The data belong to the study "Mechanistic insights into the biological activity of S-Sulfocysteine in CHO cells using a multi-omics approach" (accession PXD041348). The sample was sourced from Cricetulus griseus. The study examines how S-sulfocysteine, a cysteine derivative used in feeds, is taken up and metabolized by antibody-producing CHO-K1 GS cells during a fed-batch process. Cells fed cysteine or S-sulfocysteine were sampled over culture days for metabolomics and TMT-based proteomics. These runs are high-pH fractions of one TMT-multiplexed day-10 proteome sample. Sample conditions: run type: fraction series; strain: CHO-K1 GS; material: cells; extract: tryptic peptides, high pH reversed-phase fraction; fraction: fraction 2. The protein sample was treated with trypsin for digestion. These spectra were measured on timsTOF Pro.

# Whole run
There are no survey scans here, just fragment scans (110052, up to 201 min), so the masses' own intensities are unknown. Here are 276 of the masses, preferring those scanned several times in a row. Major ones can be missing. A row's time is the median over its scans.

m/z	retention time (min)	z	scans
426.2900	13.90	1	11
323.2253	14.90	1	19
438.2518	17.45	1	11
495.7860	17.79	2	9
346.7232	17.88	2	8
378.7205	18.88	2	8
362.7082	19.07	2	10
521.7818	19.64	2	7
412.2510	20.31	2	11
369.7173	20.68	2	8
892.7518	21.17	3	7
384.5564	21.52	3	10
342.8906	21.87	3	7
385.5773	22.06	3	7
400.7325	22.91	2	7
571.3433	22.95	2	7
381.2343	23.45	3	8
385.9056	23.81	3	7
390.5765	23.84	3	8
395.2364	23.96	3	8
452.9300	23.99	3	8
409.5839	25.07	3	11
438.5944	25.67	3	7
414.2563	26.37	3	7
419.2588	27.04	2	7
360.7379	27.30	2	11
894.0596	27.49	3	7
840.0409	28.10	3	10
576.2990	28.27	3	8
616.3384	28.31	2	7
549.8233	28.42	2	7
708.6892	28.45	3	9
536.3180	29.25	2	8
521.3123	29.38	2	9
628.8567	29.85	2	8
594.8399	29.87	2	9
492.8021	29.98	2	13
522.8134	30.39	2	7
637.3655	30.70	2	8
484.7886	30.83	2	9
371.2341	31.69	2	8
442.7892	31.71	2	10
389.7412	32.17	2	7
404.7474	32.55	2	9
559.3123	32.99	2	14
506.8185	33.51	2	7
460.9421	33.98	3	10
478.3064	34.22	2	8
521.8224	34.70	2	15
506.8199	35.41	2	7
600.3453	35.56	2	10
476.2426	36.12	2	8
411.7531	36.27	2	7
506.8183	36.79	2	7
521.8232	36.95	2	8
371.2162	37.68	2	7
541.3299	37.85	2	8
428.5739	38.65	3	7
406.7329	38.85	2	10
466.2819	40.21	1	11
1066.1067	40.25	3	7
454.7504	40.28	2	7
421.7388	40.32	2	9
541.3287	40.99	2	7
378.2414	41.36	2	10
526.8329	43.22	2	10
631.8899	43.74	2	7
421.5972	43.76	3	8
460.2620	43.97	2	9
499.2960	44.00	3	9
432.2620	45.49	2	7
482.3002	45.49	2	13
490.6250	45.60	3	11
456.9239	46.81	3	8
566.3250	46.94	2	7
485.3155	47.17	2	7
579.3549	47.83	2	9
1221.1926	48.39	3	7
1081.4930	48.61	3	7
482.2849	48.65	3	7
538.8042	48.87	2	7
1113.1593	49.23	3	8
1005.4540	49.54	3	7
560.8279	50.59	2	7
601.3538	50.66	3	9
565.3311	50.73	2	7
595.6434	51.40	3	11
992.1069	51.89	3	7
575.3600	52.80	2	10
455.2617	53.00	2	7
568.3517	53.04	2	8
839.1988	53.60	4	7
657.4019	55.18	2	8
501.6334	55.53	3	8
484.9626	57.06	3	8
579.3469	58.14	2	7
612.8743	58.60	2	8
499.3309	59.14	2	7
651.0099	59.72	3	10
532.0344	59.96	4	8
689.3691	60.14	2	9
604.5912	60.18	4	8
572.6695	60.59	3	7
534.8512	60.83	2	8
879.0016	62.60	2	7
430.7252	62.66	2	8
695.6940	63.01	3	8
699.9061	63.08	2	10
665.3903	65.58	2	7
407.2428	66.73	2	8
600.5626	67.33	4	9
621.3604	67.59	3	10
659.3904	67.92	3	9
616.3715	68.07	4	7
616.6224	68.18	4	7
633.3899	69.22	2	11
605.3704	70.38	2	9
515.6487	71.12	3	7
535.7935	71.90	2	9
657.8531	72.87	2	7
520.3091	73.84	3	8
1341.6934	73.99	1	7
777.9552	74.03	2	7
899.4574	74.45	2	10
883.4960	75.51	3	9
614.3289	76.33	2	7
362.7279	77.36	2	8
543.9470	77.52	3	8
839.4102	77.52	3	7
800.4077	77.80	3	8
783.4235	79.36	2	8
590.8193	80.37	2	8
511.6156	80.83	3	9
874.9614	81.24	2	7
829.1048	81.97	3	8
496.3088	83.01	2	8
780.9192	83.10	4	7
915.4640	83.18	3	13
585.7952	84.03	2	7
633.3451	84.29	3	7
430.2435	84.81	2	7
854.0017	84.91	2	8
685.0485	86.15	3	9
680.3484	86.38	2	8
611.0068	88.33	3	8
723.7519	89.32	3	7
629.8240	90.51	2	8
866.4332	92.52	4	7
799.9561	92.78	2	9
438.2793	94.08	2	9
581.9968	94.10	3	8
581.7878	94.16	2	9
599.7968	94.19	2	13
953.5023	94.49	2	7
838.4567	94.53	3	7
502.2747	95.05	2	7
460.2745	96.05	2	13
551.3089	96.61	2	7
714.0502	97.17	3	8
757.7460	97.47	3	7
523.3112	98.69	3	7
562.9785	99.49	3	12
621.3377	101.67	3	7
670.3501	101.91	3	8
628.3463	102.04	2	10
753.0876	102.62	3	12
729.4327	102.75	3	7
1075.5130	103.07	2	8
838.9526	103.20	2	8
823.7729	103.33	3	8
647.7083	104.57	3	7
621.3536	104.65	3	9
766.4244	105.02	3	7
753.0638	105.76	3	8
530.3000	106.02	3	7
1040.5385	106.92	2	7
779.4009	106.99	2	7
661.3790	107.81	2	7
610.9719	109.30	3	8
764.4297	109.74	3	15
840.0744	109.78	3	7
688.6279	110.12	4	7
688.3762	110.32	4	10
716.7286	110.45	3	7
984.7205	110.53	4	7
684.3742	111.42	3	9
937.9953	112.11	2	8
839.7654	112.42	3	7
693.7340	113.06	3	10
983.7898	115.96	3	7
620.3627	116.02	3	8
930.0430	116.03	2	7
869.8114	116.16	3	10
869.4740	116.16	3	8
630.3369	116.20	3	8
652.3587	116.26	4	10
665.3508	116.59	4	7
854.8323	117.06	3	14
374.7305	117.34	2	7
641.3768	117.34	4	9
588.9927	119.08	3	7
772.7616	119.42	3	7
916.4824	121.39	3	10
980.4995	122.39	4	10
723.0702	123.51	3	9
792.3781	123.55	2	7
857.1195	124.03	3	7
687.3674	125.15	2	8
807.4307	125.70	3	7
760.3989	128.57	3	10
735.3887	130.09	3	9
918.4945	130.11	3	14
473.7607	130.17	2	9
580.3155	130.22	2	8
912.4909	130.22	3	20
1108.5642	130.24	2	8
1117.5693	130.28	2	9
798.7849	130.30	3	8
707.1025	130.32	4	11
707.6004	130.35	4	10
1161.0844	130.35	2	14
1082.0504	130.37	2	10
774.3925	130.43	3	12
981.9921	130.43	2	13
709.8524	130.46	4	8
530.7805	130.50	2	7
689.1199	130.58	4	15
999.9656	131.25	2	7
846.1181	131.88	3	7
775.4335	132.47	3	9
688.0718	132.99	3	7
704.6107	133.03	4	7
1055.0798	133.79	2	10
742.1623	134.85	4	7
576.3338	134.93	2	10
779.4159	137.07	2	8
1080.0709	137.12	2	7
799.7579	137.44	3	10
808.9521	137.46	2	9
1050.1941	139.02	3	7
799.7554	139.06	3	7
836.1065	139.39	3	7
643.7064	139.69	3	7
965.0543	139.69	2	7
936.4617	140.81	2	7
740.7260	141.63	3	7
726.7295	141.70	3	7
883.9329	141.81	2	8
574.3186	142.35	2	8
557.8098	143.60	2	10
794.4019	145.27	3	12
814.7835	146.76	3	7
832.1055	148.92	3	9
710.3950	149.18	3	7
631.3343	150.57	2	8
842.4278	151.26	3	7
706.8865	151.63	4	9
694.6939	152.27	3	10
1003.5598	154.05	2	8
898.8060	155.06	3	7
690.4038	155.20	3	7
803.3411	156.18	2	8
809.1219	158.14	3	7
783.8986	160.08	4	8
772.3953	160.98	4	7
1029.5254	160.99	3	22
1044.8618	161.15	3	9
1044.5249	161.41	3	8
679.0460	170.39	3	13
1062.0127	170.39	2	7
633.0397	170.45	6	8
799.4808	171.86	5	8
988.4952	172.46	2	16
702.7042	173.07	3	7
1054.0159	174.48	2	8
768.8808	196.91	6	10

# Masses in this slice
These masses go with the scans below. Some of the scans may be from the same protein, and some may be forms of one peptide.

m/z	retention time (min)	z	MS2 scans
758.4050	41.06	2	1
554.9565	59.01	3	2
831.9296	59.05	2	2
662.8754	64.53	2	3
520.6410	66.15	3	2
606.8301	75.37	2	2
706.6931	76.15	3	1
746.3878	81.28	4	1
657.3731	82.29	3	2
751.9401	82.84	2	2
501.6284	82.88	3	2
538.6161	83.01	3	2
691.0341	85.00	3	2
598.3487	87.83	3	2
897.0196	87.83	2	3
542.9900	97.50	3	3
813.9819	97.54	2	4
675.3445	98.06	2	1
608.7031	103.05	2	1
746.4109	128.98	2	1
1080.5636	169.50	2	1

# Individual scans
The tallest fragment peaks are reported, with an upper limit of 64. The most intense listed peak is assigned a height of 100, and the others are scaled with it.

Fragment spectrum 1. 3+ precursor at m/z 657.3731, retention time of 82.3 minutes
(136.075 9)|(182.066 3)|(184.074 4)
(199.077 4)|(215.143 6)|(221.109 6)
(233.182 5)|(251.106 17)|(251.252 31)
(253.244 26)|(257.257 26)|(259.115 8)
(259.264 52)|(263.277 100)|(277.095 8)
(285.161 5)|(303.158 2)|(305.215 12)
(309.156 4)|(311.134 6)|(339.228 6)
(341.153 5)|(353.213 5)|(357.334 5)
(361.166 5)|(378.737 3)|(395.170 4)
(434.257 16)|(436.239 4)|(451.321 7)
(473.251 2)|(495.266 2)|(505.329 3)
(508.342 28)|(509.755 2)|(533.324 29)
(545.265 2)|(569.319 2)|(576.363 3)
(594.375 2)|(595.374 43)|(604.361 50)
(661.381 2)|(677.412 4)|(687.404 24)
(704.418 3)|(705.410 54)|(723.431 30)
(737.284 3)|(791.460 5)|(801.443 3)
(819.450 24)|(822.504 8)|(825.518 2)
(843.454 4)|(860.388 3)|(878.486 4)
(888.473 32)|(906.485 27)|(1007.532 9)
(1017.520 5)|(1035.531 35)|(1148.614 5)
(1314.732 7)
Shortlist:
#1 (tmtpro)-EVATNSELVQSGK(tmtpro), 99%
Explained peaks:
- b4, 705.410
- b3, 604.361
- y3, 595.374
- b7, 1035.531
- b6-H2O, 888.473
- y4, 723.431
- b2, 533.324
- y2, 508.342
- b6, 906.485
- b4-H2O, 687.404
- b5, 819.450
- b1, 434.257
- tag ion, 305.215
- a7, 1007.532
- y5, 822.504
- y1, 451.321
- b7-H2O, 1017.520
- b8, 1148.614
- y4-H2O++, 353.213
- a5, 791.460
- a4, 677.412
- a6, 878.486
- a2, 505.329
- b5-H2O, 801.443
- a3, 576.363

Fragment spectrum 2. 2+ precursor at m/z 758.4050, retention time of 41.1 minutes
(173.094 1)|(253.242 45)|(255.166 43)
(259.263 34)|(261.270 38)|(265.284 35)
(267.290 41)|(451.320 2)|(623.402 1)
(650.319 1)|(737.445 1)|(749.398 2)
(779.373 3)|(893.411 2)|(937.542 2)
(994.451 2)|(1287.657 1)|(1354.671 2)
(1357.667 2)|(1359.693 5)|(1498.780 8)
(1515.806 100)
Shortlist: not identified

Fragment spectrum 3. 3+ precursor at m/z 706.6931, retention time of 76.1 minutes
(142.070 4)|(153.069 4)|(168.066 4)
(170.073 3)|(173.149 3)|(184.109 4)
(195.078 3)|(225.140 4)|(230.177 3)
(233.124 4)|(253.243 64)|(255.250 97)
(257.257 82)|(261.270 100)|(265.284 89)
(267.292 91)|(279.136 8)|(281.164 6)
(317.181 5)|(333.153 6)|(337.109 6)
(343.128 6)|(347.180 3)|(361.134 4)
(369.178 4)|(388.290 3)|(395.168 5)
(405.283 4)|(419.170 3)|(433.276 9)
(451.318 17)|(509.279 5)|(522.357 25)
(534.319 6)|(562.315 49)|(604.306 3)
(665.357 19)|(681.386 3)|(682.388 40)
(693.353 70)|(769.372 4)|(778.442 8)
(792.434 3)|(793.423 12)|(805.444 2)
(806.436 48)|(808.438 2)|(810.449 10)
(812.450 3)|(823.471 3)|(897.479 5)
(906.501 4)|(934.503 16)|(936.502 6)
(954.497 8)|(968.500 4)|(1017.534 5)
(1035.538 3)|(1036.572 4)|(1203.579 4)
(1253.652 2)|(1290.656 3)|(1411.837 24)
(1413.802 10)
Shortlist:
#1 (tmtpro)-QEMLQTEGSQC(cam)AK(tmtpro), 90%
Explained peaks:
- b3, 693.353
- b2, 562.315
- b4, 806.436
- y3, 682.388
- y2, 522.357
- a3, 665.357
- y1, 451.318
- b5, 934.503
- y4-NH3, 793.423
- y4, 810.449
- b1, 433.276
- y6, 954.497
- a4, 778.442
- y6-H2O, 936.502
- a2, 534.319
- b6-H2O, 1017.534
- y5, 897.479
- b8-H2O, 1203.579
- a1, 405.283
- a5, 906.501
- b9-H2O, 1290.656
- y4-H2O, 792.434
- b6, 1035.538

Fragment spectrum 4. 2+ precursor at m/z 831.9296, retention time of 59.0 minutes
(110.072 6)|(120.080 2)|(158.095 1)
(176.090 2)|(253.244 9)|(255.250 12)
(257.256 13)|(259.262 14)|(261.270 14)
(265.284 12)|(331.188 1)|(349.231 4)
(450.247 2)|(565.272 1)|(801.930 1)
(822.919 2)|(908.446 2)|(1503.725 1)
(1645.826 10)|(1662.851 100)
Shortlist:
#1 (tmtpro)-NQAHTLEDFQR, 90%
Explained peaks:
- precursor, 1662.851
- Imm-H, 110.072
- y3, 450.247
- y7, 908.446
- Imm-F, 120.080
- precursor-H2O++, 822.919
- y4, 565.272
- y1-NH3, 158.095

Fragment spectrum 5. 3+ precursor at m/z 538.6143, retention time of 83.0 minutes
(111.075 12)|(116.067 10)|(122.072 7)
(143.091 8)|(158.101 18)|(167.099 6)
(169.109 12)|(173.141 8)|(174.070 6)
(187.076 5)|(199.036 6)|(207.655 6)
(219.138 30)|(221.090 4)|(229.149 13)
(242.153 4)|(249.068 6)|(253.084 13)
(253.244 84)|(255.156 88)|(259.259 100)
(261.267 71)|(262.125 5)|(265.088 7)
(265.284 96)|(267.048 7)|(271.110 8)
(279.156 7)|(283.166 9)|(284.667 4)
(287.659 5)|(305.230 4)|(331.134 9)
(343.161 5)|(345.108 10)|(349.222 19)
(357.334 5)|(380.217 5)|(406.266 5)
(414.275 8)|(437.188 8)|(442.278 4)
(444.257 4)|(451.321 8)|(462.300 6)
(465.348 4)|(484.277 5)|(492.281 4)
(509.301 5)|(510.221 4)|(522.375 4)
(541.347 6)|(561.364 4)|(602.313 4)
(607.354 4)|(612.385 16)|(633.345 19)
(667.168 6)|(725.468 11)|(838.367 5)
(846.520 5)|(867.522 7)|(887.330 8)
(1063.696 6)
Shortlist:
#1 (tmtpro)-HC(cam)GDDIAGLVPR, 90%
Explained peaks:
- y6, 612.385
- y7, 725.468
- a1, 414.275
- y5, 541.347
- b1, 442.278
- b2, 602.313

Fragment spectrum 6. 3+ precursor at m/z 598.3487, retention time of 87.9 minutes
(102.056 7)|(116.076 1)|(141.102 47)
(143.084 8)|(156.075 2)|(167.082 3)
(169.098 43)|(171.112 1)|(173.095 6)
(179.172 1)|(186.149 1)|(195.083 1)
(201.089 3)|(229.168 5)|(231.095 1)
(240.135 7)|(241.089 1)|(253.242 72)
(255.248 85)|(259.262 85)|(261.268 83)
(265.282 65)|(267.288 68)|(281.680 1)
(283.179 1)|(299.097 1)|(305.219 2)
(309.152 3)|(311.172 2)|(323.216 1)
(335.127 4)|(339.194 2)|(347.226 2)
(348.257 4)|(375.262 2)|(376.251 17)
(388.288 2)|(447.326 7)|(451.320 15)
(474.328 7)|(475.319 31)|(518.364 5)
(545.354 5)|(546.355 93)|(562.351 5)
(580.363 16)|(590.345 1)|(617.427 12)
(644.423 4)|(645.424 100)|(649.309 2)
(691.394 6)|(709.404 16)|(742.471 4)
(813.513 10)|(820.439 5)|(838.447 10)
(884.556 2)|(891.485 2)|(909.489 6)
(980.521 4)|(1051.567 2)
Shortlist:
#1 (tmtpro)-AVAVPAAAEEEK(tmtpro), 99%
Explained peaks:
- b4, 645.424
- b3, 546.355
- b2, 475.319
- b1, 376.251
- y3, 709.404
- y2, 580.363
- y1, 451.320
- a4, 617.427
- b6, 813.513
- y4, 838.447
- int. PAA, 240.135
- Imm-E, 102.056
- a2, 447.326
- y5, 909.489
- y3-H2O, 691.394
- y4-H2O, 820.439
- a3, 518.364
- y2-H2O, 562.351
- a1, 348.257
- y6, 980.521
- b5, 742.471
- y7, 1051.567
- b7, 884.556
- int. PAAA, 311.172
- y2-H2O++, 281.680

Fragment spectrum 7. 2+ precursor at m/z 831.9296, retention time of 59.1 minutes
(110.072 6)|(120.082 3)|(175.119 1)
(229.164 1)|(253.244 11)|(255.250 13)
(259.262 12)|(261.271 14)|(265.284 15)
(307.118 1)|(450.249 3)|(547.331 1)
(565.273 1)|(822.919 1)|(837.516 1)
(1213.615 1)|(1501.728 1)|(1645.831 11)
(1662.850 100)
Shortlist:
#1 (tmtpro)-NQAHTLEDFQR, 90%
Explained peaks:
- precursor, 1662.850
- Imm-H, 110.072
- y3, 450.249
- Imm-F, 120.082
- b8, 1213.615
- y1, 175.119
- y4, 565.273
- precursor-H2O++, 822.919

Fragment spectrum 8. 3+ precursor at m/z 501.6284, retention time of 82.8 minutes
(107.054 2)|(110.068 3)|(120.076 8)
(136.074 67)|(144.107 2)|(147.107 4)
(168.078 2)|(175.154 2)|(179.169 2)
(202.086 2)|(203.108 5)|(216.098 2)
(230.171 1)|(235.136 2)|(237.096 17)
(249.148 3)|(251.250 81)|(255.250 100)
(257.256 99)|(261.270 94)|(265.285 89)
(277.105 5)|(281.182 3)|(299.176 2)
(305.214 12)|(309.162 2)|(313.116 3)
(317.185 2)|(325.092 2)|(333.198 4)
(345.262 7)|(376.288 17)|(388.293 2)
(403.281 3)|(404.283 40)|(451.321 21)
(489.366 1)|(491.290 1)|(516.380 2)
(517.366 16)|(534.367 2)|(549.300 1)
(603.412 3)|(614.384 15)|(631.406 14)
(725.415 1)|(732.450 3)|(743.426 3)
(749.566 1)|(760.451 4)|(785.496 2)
Shortlist:
#1 (tmtpro)-VINEEYK(tmtpro), 99%
Explained peaks:
- Imm-Y, 136.074
- b1, 404.283
- y1, 451.321
- a1, 376.288
- b2, 517.366
- y2, 614.384
- b3, 631.406
- tag ion, 305.214
- b4, 760.451
- a3, 603.412
- y3, 743.426
- y3-H2O, 725.415
- a2, 489.366

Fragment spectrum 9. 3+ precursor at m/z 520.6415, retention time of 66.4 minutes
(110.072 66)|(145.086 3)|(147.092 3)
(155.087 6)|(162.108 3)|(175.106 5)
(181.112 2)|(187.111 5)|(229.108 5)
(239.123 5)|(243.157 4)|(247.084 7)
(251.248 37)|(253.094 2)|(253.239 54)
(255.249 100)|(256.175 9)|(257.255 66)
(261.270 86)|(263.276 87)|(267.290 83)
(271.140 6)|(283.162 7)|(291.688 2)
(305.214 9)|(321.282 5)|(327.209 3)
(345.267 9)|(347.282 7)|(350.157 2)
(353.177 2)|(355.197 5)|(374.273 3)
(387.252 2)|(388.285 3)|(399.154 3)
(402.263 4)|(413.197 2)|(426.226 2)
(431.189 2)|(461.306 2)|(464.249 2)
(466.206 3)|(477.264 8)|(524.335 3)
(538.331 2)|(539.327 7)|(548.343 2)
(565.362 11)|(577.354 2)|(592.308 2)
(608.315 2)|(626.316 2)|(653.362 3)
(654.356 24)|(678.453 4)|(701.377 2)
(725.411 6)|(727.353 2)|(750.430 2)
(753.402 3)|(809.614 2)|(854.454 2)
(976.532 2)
Shortlist: unidentified

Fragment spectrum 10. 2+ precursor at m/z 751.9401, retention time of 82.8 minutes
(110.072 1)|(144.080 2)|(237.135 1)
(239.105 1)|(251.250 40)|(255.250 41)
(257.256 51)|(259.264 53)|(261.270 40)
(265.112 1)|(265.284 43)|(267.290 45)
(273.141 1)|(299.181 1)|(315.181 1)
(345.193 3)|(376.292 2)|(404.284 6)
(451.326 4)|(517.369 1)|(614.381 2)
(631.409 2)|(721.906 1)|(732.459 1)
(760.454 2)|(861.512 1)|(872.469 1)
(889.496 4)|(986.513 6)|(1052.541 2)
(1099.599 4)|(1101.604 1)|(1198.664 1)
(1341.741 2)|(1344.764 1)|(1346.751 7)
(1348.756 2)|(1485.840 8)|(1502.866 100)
Same neutral mass as scan 8, in a different charge state and at about the same time. The peaks in common include scan 8's b1, b2, b3, b4, y1 and y2.
Shortlist:
#1 (tmtpro)-VINEEYK(tmtpro), 90%
Explained peaks:
- precursor, 1502.866
- b1, 404.284
- y5, 986.513
- b5, 889.496
- y6, 1099.599
- y1, 451.326
- b4, 760.454
- y2, 614.381
- a1, 376.292
- b3, 631.409
- b2, 517.369
- a4, 732.459
- y4, 872.469

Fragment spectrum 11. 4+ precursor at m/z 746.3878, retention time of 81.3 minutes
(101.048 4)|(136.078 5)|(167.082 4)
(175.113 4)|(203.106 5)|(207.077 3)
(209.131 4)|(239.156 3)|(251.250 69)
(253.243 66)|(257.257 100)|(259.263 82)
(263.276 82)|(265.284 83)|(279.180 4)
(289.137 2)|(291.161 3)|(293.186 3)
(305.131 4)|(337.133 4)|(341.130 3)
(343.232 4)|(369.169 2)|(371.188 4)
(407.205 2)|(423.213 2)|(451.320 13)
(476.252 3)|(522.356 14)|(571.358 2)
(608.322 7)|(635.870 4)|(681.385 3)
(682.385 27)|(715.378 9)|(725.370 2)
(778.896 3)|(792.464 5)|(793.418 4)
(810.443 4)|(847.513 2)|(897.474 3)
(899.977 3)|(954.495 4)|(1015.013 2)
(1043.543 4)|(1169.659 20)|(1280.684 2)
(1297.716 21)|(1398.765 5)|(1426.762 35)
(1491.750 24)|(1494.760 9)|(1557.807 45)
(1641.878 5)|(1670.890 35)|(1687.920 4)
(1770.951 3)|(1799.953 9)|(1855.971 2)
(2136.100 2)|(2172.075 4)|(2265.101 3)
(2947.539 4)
Compared with scan 3, the neutral mass is about 864.46 Da heavier. The peaks in common include that scan's y1, y2, y3, y4, y5 and y6. Shifted by that mass: scan 3's b1 to 1297.716 (b6 here), b2 to 1426.762 (b7 here), b3 to 1557.807 (b8 here), b4 to 1670.890 (b9 here).
Shortlist:
#1 (tmtpro)-SSEEK(tmtpro)QEMLQTEGSQC(cam)AK(tmtpro), 99%
Explained peaks:
- b8, 1557.807
- b9, 1670.890
- b7, 1426.762
- y3, 682.385
- b6, 1297.716
- b5, 1169.659
- y2, 522.356
- y1, 451.320
- b3, 608.322
- a7, 1398.765
- y4, 810.443
- y4-NH3, 793.418
- y6, 954.495
- b13++, 1043.543
- b10++, 899.977
- y5, 897.474
- y11++, 778.896
- b12++, 1015.013
- b6-NH3, 1280.684

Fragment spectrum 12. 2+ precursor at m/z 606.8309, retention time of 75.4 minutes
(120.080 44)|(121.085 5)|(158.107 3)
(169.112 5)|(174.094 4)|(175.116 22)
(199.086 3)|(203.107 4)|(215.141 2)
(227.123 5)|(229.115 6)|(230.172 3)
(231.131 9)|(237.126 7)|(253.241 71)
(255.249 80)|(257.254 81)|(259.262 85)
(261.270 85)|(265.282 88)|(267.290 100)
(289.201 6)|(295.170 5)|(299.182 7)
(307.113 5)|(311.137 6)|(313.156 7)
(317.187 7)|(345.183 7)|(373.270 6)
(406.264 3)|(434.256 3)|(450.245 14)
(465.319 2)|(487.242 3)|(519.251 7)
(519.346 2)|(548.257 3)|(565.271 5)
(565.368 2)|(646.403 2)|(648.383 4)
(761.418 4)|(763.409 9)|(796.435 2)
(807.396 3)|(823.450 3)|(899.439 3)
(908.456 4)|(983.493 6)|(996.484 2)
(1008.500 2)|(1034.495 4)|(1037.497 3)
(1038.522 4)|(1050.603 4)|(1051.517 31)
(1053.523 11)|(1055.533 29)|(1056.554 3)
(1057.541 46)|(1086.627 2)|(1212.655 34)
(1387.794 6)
Shortlist:
#1 (tmtpro)-TLEDFQR, 30%
Explained peaks:
- Imm-F, 120.080
- precursor, 1212.655
- y1, 175.116
- y3, 450.245
- b4, 763.409
- Imm-F isotope, 121.085
- y4, 565.271
- b6, 1038.522
- b3, 648.383
- y4-NH3, 548.257
- y6, 807.396
- b1, 406.264
- b2, 519.346

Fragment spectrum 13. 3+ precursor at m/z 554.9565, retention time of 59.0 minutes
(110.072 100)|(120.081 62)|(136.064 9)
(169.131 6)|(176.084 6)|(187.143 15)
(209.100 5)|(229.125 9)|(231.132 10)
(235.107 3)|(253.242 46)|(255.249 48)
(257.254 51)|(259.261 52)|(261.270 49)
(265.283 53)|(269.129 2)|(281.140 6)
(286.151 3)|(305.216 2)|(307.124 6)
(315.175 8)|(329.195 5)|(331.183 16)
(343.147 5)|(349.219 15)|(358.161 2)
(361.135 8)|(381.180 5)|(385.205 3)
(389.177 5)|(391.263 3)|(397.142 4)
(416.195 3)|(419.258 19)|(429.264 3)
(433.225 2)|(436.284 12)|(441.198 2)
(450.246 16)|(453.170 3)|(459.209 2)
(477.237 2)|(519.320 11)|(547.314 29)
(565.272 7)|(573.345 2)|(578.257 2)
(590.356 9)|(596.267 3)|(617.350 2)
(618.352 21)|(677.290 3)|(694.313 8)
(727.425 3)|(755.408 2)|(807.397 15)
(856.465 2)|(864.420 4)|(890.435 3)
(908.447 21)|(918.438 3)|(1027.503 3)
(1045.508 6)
The same neutral mass as scan 4, at another charge and at about the same time. Recurring here: that scan's y3, y4 and y7.
Shortlist:
#1 (tmtpro)-NQAHTLEDFQR, 99%
Explained peaks:
- Imm-H, 110.072
- Imm-F, 120.081
- b2, 547.314
- b3, 618.352
- y7, 908.447
- b1, 419.258
- y3, 450.246
- y6, 807.397
- a2, 519.320
- a3, 590.356
- y5, 694.313
- y4, 565.272
- y8, 1045.508
- y8-H2O, 1027.503
- y5-NH3, 677.290
- y7-H2O, 890.435
- a1, 391.263
- y2-NH3, 286.151
- tag ion, 305.216
- int. LED, 358.161
- b5, 856.465
- int. TLED, 459.209
- b4, 755.408
- y3-NH3, 433.225

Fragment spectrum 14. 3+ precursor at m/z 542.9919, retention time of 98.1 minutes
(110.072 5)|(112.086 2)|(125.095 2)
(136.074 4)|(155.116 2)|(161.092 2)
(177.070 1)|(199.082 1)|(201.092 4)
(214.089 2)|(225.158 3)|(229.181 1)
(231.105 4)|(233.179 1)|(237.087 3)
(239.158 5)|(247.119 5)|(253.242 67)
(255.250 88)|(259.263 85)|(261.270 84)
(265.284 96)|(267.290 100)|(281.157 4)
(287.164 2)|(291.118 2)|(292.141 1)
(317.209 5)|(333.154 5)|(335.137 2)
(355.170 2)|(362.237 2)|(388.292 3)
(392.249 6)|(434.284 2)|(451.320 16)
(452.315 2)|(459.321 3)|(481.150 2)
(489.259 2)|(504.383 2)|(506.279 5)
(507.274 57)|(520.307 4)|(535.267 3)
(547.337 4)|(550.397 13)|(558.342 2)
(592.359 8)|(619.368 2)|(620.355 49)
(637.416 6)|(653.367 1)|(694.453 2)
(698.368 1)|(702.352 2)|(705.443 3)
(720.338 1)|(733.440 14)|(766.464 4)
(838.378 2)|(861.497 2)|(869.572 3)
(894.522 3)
Shortlist:
#1 (tmtpro)-SDILQESVK(tmtpro), 99%
Explained peaks:
- b2, 507.274
- b3, 620.355
- y1, 451.320
- b4, 733.440
- y2, 550.397
- a3, 592.359
- y3, 637.416
- b1, 392.249
- y4, 766.464
- y5, 894.522
- a4, 705.443
- b5, 861.497
- b2-H2O, 489.259

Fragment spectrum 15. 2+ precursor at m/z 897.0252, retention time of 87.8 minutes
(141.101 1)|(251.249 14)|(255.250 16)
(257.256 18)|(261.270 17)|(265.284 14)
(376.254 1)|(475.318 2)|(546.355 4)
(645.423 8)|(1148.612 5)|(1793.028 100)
The same neutral mass as scan 6, at another charge and at about the same time. Recurring here: scan 6's b1, b2, b3 and b4.
Shortlist:
#1 (tmtpro)-AVAVPAAAEEEK(tmtpro), 90%
Explained peaks:
- precursor, 1793.028
- b4, 645.423
- y8, 1148.612
- b3, 546.355
- b2, 475.318
- b1, 376.254

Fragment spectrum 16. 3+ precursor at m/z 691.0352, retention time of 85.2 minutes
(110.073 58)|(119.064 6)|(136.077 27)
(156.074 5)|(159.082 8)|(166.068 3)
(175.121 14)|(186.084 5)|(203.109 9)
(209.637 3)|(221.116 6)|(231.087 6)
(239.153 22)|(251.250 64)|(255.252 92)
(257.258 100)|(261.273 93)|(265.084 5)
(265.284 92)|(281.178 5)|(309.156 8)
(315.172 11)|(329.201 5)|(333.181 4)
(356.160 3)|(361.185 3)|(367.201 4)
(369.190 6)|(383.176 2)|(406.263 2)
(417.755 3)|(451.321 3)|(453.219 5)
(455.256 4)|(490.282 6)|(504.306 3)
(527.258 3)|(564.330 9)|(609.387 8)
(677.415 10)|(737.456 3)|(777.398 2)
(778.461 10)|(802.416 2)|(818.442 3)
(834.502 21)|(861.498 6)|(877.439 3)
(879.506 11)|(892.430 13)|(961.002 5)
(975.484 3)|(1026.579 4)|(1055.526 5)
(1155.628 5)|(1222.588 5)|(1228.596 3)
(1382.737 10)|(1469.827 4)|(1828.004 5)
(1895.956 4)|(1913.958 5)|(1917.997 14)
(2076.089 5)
Shortlist: no peptide assigned

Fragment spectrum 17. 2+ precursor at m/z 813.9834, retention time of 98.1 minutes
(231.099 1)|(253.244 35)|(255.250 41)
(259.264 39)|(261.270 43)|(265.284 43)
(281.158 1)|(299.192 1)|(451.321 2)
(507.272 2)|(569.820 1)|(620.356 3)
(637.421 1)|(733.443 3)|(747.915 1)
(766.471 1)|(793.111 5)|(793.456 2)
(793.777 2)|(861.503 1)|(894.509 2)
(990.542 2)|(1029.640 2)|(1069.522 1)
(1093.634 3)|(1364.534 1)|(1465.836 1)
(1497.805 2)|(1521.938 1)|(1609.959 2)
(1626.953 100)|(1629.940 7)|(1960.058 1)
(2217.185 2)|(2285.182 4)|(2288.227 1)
The same neutral mass as scan 14, in a different charge state and at about the same time. The peaks in common include scan 14's b2, b3, b4, b5, y1, y3, y4 and y5.
Shortlist:
#1 (tmtpro)-SDILQESVK(tmtpro), 85%
Explained peaks:
- precursor, 1626.953
- b3, 620.356
- b4, 733.443
- y1, 451.321
- b6, 990.542
- y5, 894.509
- b2, 507.272
- y3, 637.421
- b5, 861.503
- y4, 766.471

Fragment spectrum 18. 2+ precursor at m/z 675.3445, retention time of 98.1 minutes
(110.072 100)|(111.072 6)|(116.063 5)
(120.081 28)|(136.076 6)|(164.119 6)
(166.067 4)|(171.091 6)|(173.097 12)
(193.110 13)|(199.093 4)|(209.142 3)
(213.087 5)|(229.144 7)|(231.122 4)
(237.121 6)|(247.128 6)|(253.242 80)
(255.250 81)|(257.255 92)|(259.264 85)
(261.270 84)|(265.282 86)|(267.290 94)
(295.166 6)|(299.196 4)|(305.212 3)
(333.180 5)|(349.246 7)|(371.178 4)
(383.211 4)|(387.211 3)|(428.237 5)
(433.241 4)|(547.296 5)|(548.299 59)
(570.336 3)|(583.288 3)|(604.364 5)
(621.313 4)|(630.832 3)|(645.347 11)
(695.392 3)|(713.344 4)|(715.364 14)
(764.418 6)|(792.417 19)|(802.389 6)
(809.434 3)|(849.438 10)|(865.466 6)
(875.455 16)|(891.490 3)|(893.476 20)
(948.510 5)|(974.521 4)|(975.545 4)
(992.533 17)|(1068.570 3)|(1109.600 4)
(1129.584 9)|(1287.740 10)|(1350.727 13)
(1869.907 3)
Shortlist:
#1 (tmtpro)-QDPFTVHMA, 99%
Explained peaks:
- Imm-H, 110.072
- b2, 548.299
- Imm-F, 120.081
- b5, 893.476
- b4, 792.417
- b6, 992.533
- b5-H2O, 875.455
- b3, 645.347
- b7, 1129.584
- a4, 764.418
- y7, 802.389
- a5, 865.466
- int. PFTVHM, 713.344
- b6-H2O, 974.521
- b8++, 630.832
- tag ion, 305.212

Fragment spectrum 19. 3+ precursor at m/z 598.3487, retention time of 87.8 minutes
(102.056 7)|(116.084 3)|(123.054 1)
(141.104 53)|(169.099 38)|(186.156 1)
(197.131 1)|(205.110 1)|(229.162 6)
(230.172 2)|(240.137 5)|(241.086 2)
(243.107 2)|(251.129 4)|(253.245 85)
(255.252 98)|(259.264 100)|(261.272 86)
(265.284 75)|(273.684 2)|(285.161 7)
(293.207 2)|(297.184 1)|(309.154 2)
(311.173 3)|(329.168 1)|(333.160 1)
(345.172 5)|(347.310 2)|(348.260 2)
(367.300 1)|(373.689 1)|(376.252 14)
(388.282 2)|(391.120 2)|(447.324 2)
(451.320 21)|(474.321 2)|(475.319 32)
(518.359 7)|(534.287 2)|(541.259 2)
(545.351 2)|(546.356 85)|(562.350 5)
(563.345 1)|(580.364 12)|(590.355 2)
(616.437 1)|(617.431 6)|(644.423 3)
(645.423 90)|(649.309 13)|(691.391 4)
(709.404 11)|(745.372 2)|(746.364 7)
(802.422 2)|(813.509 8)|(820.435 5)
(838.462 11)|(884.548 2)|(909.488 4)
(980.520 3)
The same precursor as scan 6 and at about the same time. Shared peaks include that scan's b4, b6, b7, y1, y2, y3, y5 and y6.
Shortlist:
#1 (tmtpro)-AVAVPAAAEEEK(tmtpro), 99%
Explained peaks:
- b4, 645.423
- b3, 546.356
- b2, 475.319
- y1, 451.320
- b1, 376.252
- y2, 580.364
- y3, 709.404
- b6, 813.509
- a3, 518.359
- Imm-E, 102.056
- a4, 617.431
- y4-H2O, 820.435
- y2-H2O, 562.350
- y5, 909.488
- y3-H2O, 691.391
- int. PAAA, 311.173
- y6, 980.520
- a2, 447.324
- a1, 348.260
- b7, 884.548
- y2-NH3, 563.345

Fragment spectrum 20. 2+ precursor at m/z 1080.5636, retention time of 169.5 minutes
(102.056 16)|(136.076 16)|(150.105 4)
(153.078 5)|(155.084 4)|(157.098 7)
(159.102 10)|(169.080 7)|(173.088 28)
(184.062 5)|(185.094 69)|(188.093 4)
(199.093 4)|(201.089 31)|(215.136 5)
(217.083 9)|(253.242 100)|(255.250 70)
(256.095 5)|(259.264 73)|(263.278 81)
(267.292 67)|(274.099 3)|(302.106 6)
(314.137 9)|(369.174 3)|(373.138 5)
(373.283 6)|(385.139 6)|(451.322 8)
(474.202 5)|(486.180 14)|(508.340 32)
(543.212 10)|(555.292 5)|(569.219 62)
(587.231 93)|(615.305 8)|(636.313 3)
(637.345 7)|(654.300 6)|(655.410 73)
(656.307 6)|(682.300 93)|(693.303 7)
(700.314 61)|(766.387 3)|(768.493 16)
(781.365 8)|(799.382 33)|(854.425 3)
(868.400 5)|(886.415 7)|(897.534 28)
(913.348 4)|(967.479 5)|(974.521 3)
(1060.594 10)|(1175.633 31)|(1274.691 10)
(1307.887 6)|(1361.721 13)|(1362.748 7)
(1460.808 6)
Shortlist:
#1 (ac)-AAEGDTLVSVDYEIFGK(tmtpro), 90%
Explained peaks:
- b6, 587.231
- b7-H2O, 682.300
- y3, 655.410
- b2, 185.094
- b6-H2O, 569.219
- b7, 700.314
- b8, 799.382
- y2, 508.340
- y7, 1175.633
- y5, 897.534
- y4, 768.493
- Imm-E, 102.056
- Imm-Y, 136.076
- b5, 486.180
- y9, 1361.721
- y8, 1274.691
- y6, 1060.594
- b3, 314.137
- int. DT, 217.083
- y1, 451.322
- b8-H2O, 781.365
- a2, 157.098
- b9, 886.415
- y10, 1460.808
- b10-H2O, 967.479
- int. AEGD, 373.138
- b9-H2O, 868.400

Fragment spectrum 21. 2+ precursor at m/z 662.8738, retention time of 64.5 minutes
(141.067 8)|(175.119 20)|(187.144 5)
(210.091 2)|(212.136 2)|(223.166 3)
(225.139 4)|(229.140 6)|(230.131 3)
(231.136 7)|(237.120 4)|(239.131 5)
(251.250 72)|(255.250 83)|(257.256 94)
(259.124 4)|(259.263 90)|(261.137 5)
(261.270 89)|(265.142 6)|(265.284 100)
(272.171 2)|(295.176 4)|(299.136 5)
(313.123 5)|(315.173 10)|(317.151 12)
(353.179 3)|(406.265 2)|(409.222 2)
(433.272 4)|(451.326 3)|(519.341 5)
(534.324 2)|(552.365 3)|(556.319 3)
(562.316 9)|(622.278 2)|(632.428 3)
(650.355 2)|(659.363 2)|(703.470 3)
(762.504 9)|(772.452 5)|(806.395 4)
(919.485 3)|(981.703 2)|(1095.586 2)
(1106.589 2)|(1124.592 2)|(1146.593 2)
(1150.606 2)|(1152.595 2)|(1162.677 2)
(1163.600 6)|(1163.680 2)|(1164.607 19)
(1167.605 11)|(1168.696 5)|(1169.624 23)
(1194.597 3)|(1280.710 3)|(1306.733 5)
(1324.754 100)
Shortlist:
#1 (tmtpro)-TILASSGTDR, 50%
Explained peaks:
- y1, 175.119
- b2, 519.341
- y5-H2O++, 259.124
- y8, 806.395
- b4, 703.470
- b3, 632.428
- y9, 919.485
- b9, 1150.606
- b1, 406.265
- y6, 622.278

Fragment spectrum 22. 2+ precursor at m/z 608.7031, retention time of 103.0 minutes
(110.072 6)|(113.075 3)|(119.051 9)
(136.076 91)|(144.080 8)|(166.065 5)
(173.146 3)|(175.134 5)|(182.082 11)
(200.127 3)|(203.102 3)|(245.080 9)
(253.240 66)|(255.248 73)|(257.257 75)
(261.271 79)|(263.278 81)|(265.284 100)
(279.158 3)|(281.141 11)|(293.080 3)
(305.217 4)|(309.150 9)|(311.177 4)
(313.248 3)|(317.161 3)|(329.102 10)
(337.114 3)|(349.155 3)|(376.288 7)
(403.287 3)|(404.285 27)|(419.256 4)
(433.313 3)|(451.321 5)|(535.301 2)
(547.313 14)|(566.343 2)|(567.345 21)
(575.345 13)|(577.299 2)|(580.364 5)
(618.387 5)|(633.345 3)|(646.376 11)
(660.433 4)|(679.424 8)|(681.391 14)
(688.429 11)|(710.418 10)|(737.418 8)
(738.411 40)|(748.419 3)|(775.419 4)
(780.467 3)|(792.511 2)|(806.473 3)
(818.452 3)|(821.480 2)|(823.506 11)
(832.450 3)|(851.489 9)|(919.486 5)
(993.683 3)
Shortlist: unknown

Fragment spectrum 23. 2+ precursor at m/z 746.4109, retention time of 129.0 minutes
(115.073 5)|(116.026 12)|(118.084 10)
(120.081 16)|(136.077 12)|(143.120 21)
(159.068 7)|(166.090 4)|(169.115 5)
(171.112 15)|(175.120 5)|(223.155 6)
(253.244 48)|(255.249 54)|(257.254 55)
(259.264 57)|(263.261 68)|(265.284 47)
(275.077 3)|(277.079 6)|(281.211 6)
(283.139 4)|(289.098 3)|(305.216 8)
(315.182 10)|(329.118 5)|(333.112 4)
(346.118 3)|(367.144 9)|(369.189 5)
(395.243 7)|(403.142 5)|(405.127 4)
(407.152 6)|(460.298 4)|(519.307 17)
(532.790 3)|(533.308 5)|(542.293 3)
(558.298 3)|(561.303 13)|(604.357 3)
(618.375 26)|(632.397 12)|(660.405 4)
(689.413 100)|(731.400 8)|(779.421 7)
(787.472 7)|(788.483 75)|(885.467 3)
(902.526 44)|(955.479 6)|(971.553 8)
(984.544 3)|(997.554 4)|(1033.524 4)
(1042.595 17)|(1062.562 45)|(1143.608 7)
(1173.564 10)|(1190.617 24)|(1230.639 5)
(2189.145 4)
Shortlist:
#1 (tmtpro)-VDVAVNC(cam)AGIAV, 99%
Explained peaks:
- b4, 689.413
- b5, 788.483
- b7, 1062.562
- b6, 902.526
- b3, 618.375
- b9, 1190.617
- b2, 519.307
- y2-H2O, 171.112
- y1, 118.084
- tag ion, 305.216
- int. C(cam)AG, 289.098
- int. NC(cam)A, 346.118

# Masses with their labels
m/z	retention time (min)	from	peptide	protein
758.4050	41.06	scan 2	unlabelled	-
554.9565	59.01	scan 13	(tmtpro)-NQAHTLEDFQR	3-hydroxyacyl-CoA dehydrogenase type-2 (A0A061HXL9)
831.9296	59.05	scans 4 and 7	(tmtpro)-NQAHTLEDFQR	3-hydroxyacyl-CoA dehydrogenase type-2 (A0A061HXL9)
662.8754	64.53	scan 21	(tmtpro)-TILASSGTDR (uncertain)	Rbbp7, if the peptide is right
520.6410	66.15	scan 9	unlabelled	-
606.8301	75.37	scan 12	(tmtpro)-TLEDFQR (only a guess)	3-hydroxyacyl-CoA dehydrogenase type-2 (A0A061HXL9), if the peptide is right
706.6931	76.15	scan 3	(tmtpro)-QEMLQTEGSQC(cam)AK(tmtpro)	Atp6v1h
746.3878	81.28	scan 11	(tmtpro)-SSEEK(tmtpro)QEMLQTEGSQC(cam)AK(tmtpro)	Atp6v1h
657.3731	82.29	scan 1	(tmtpro)-EVATNSELVQSGK(tmtpro)	KRT17 of Homo sapiens (or a close relative), a contaminant
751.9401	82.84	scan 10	(tmtpro)-VINEEYK(tmtpro)	Rbbp7
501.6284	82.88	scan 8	(tmtpro)-VINEEYK(tmtpro)	Rbbp7
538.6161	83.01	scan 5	(tmtpro)-HC(cam)GDDIAGLVPR	Upf2
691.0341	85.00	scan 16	unlabelled	-
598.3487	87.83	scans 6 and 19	(tmtpro)-AVAVPAAAEEEK(tmtpro)	Slc7a5
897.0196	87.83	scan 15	(tmtpro)-AVAVPAAAEEEK(tmtpro)	Slc7a5
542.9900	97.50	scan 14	(tmtpro)-SDILQESVK(tmtpro)	Atp6v1h
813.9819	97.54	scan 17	(tmtpro)-SDILQESVK(tmtpro)	Atp6v1h
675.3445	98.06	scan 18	(tmtpro)-QDPFTVHMA	Atp6v1h
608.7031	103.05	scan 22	unlabelled	-
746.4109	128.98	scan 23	(tmtpro)-VDVAVNC(cam)AGIAV	3-hydroxyacyl-CoA dehydrogenase type-2 (A0A061HXL9)
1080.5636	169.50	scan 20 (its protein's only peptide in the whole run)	(ac)-AAEGDTLVSVDYEIFGK(tmtpro)	acylphosphatase (G3HFQ8) (rests on one peptide)

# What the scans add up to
- Scans 3, 11, 14, 17 and 18: 4 peptides of V-type proton ATPase subunit H (Atp6v1h, A0A8C2QKF5). These scans cover residues 58-75, 133-141 and 270-278 of its 483 residues.
- Scans 4, 7, 13 and 23: 2 peptides of 3-hydroxyacyl-CoA dehydrogenase type-2 (H671_xg20529, A0A061HXL9). These scans cover residues 97-108 and 118-128 of its 273 residues. Scan 12 may belong here too.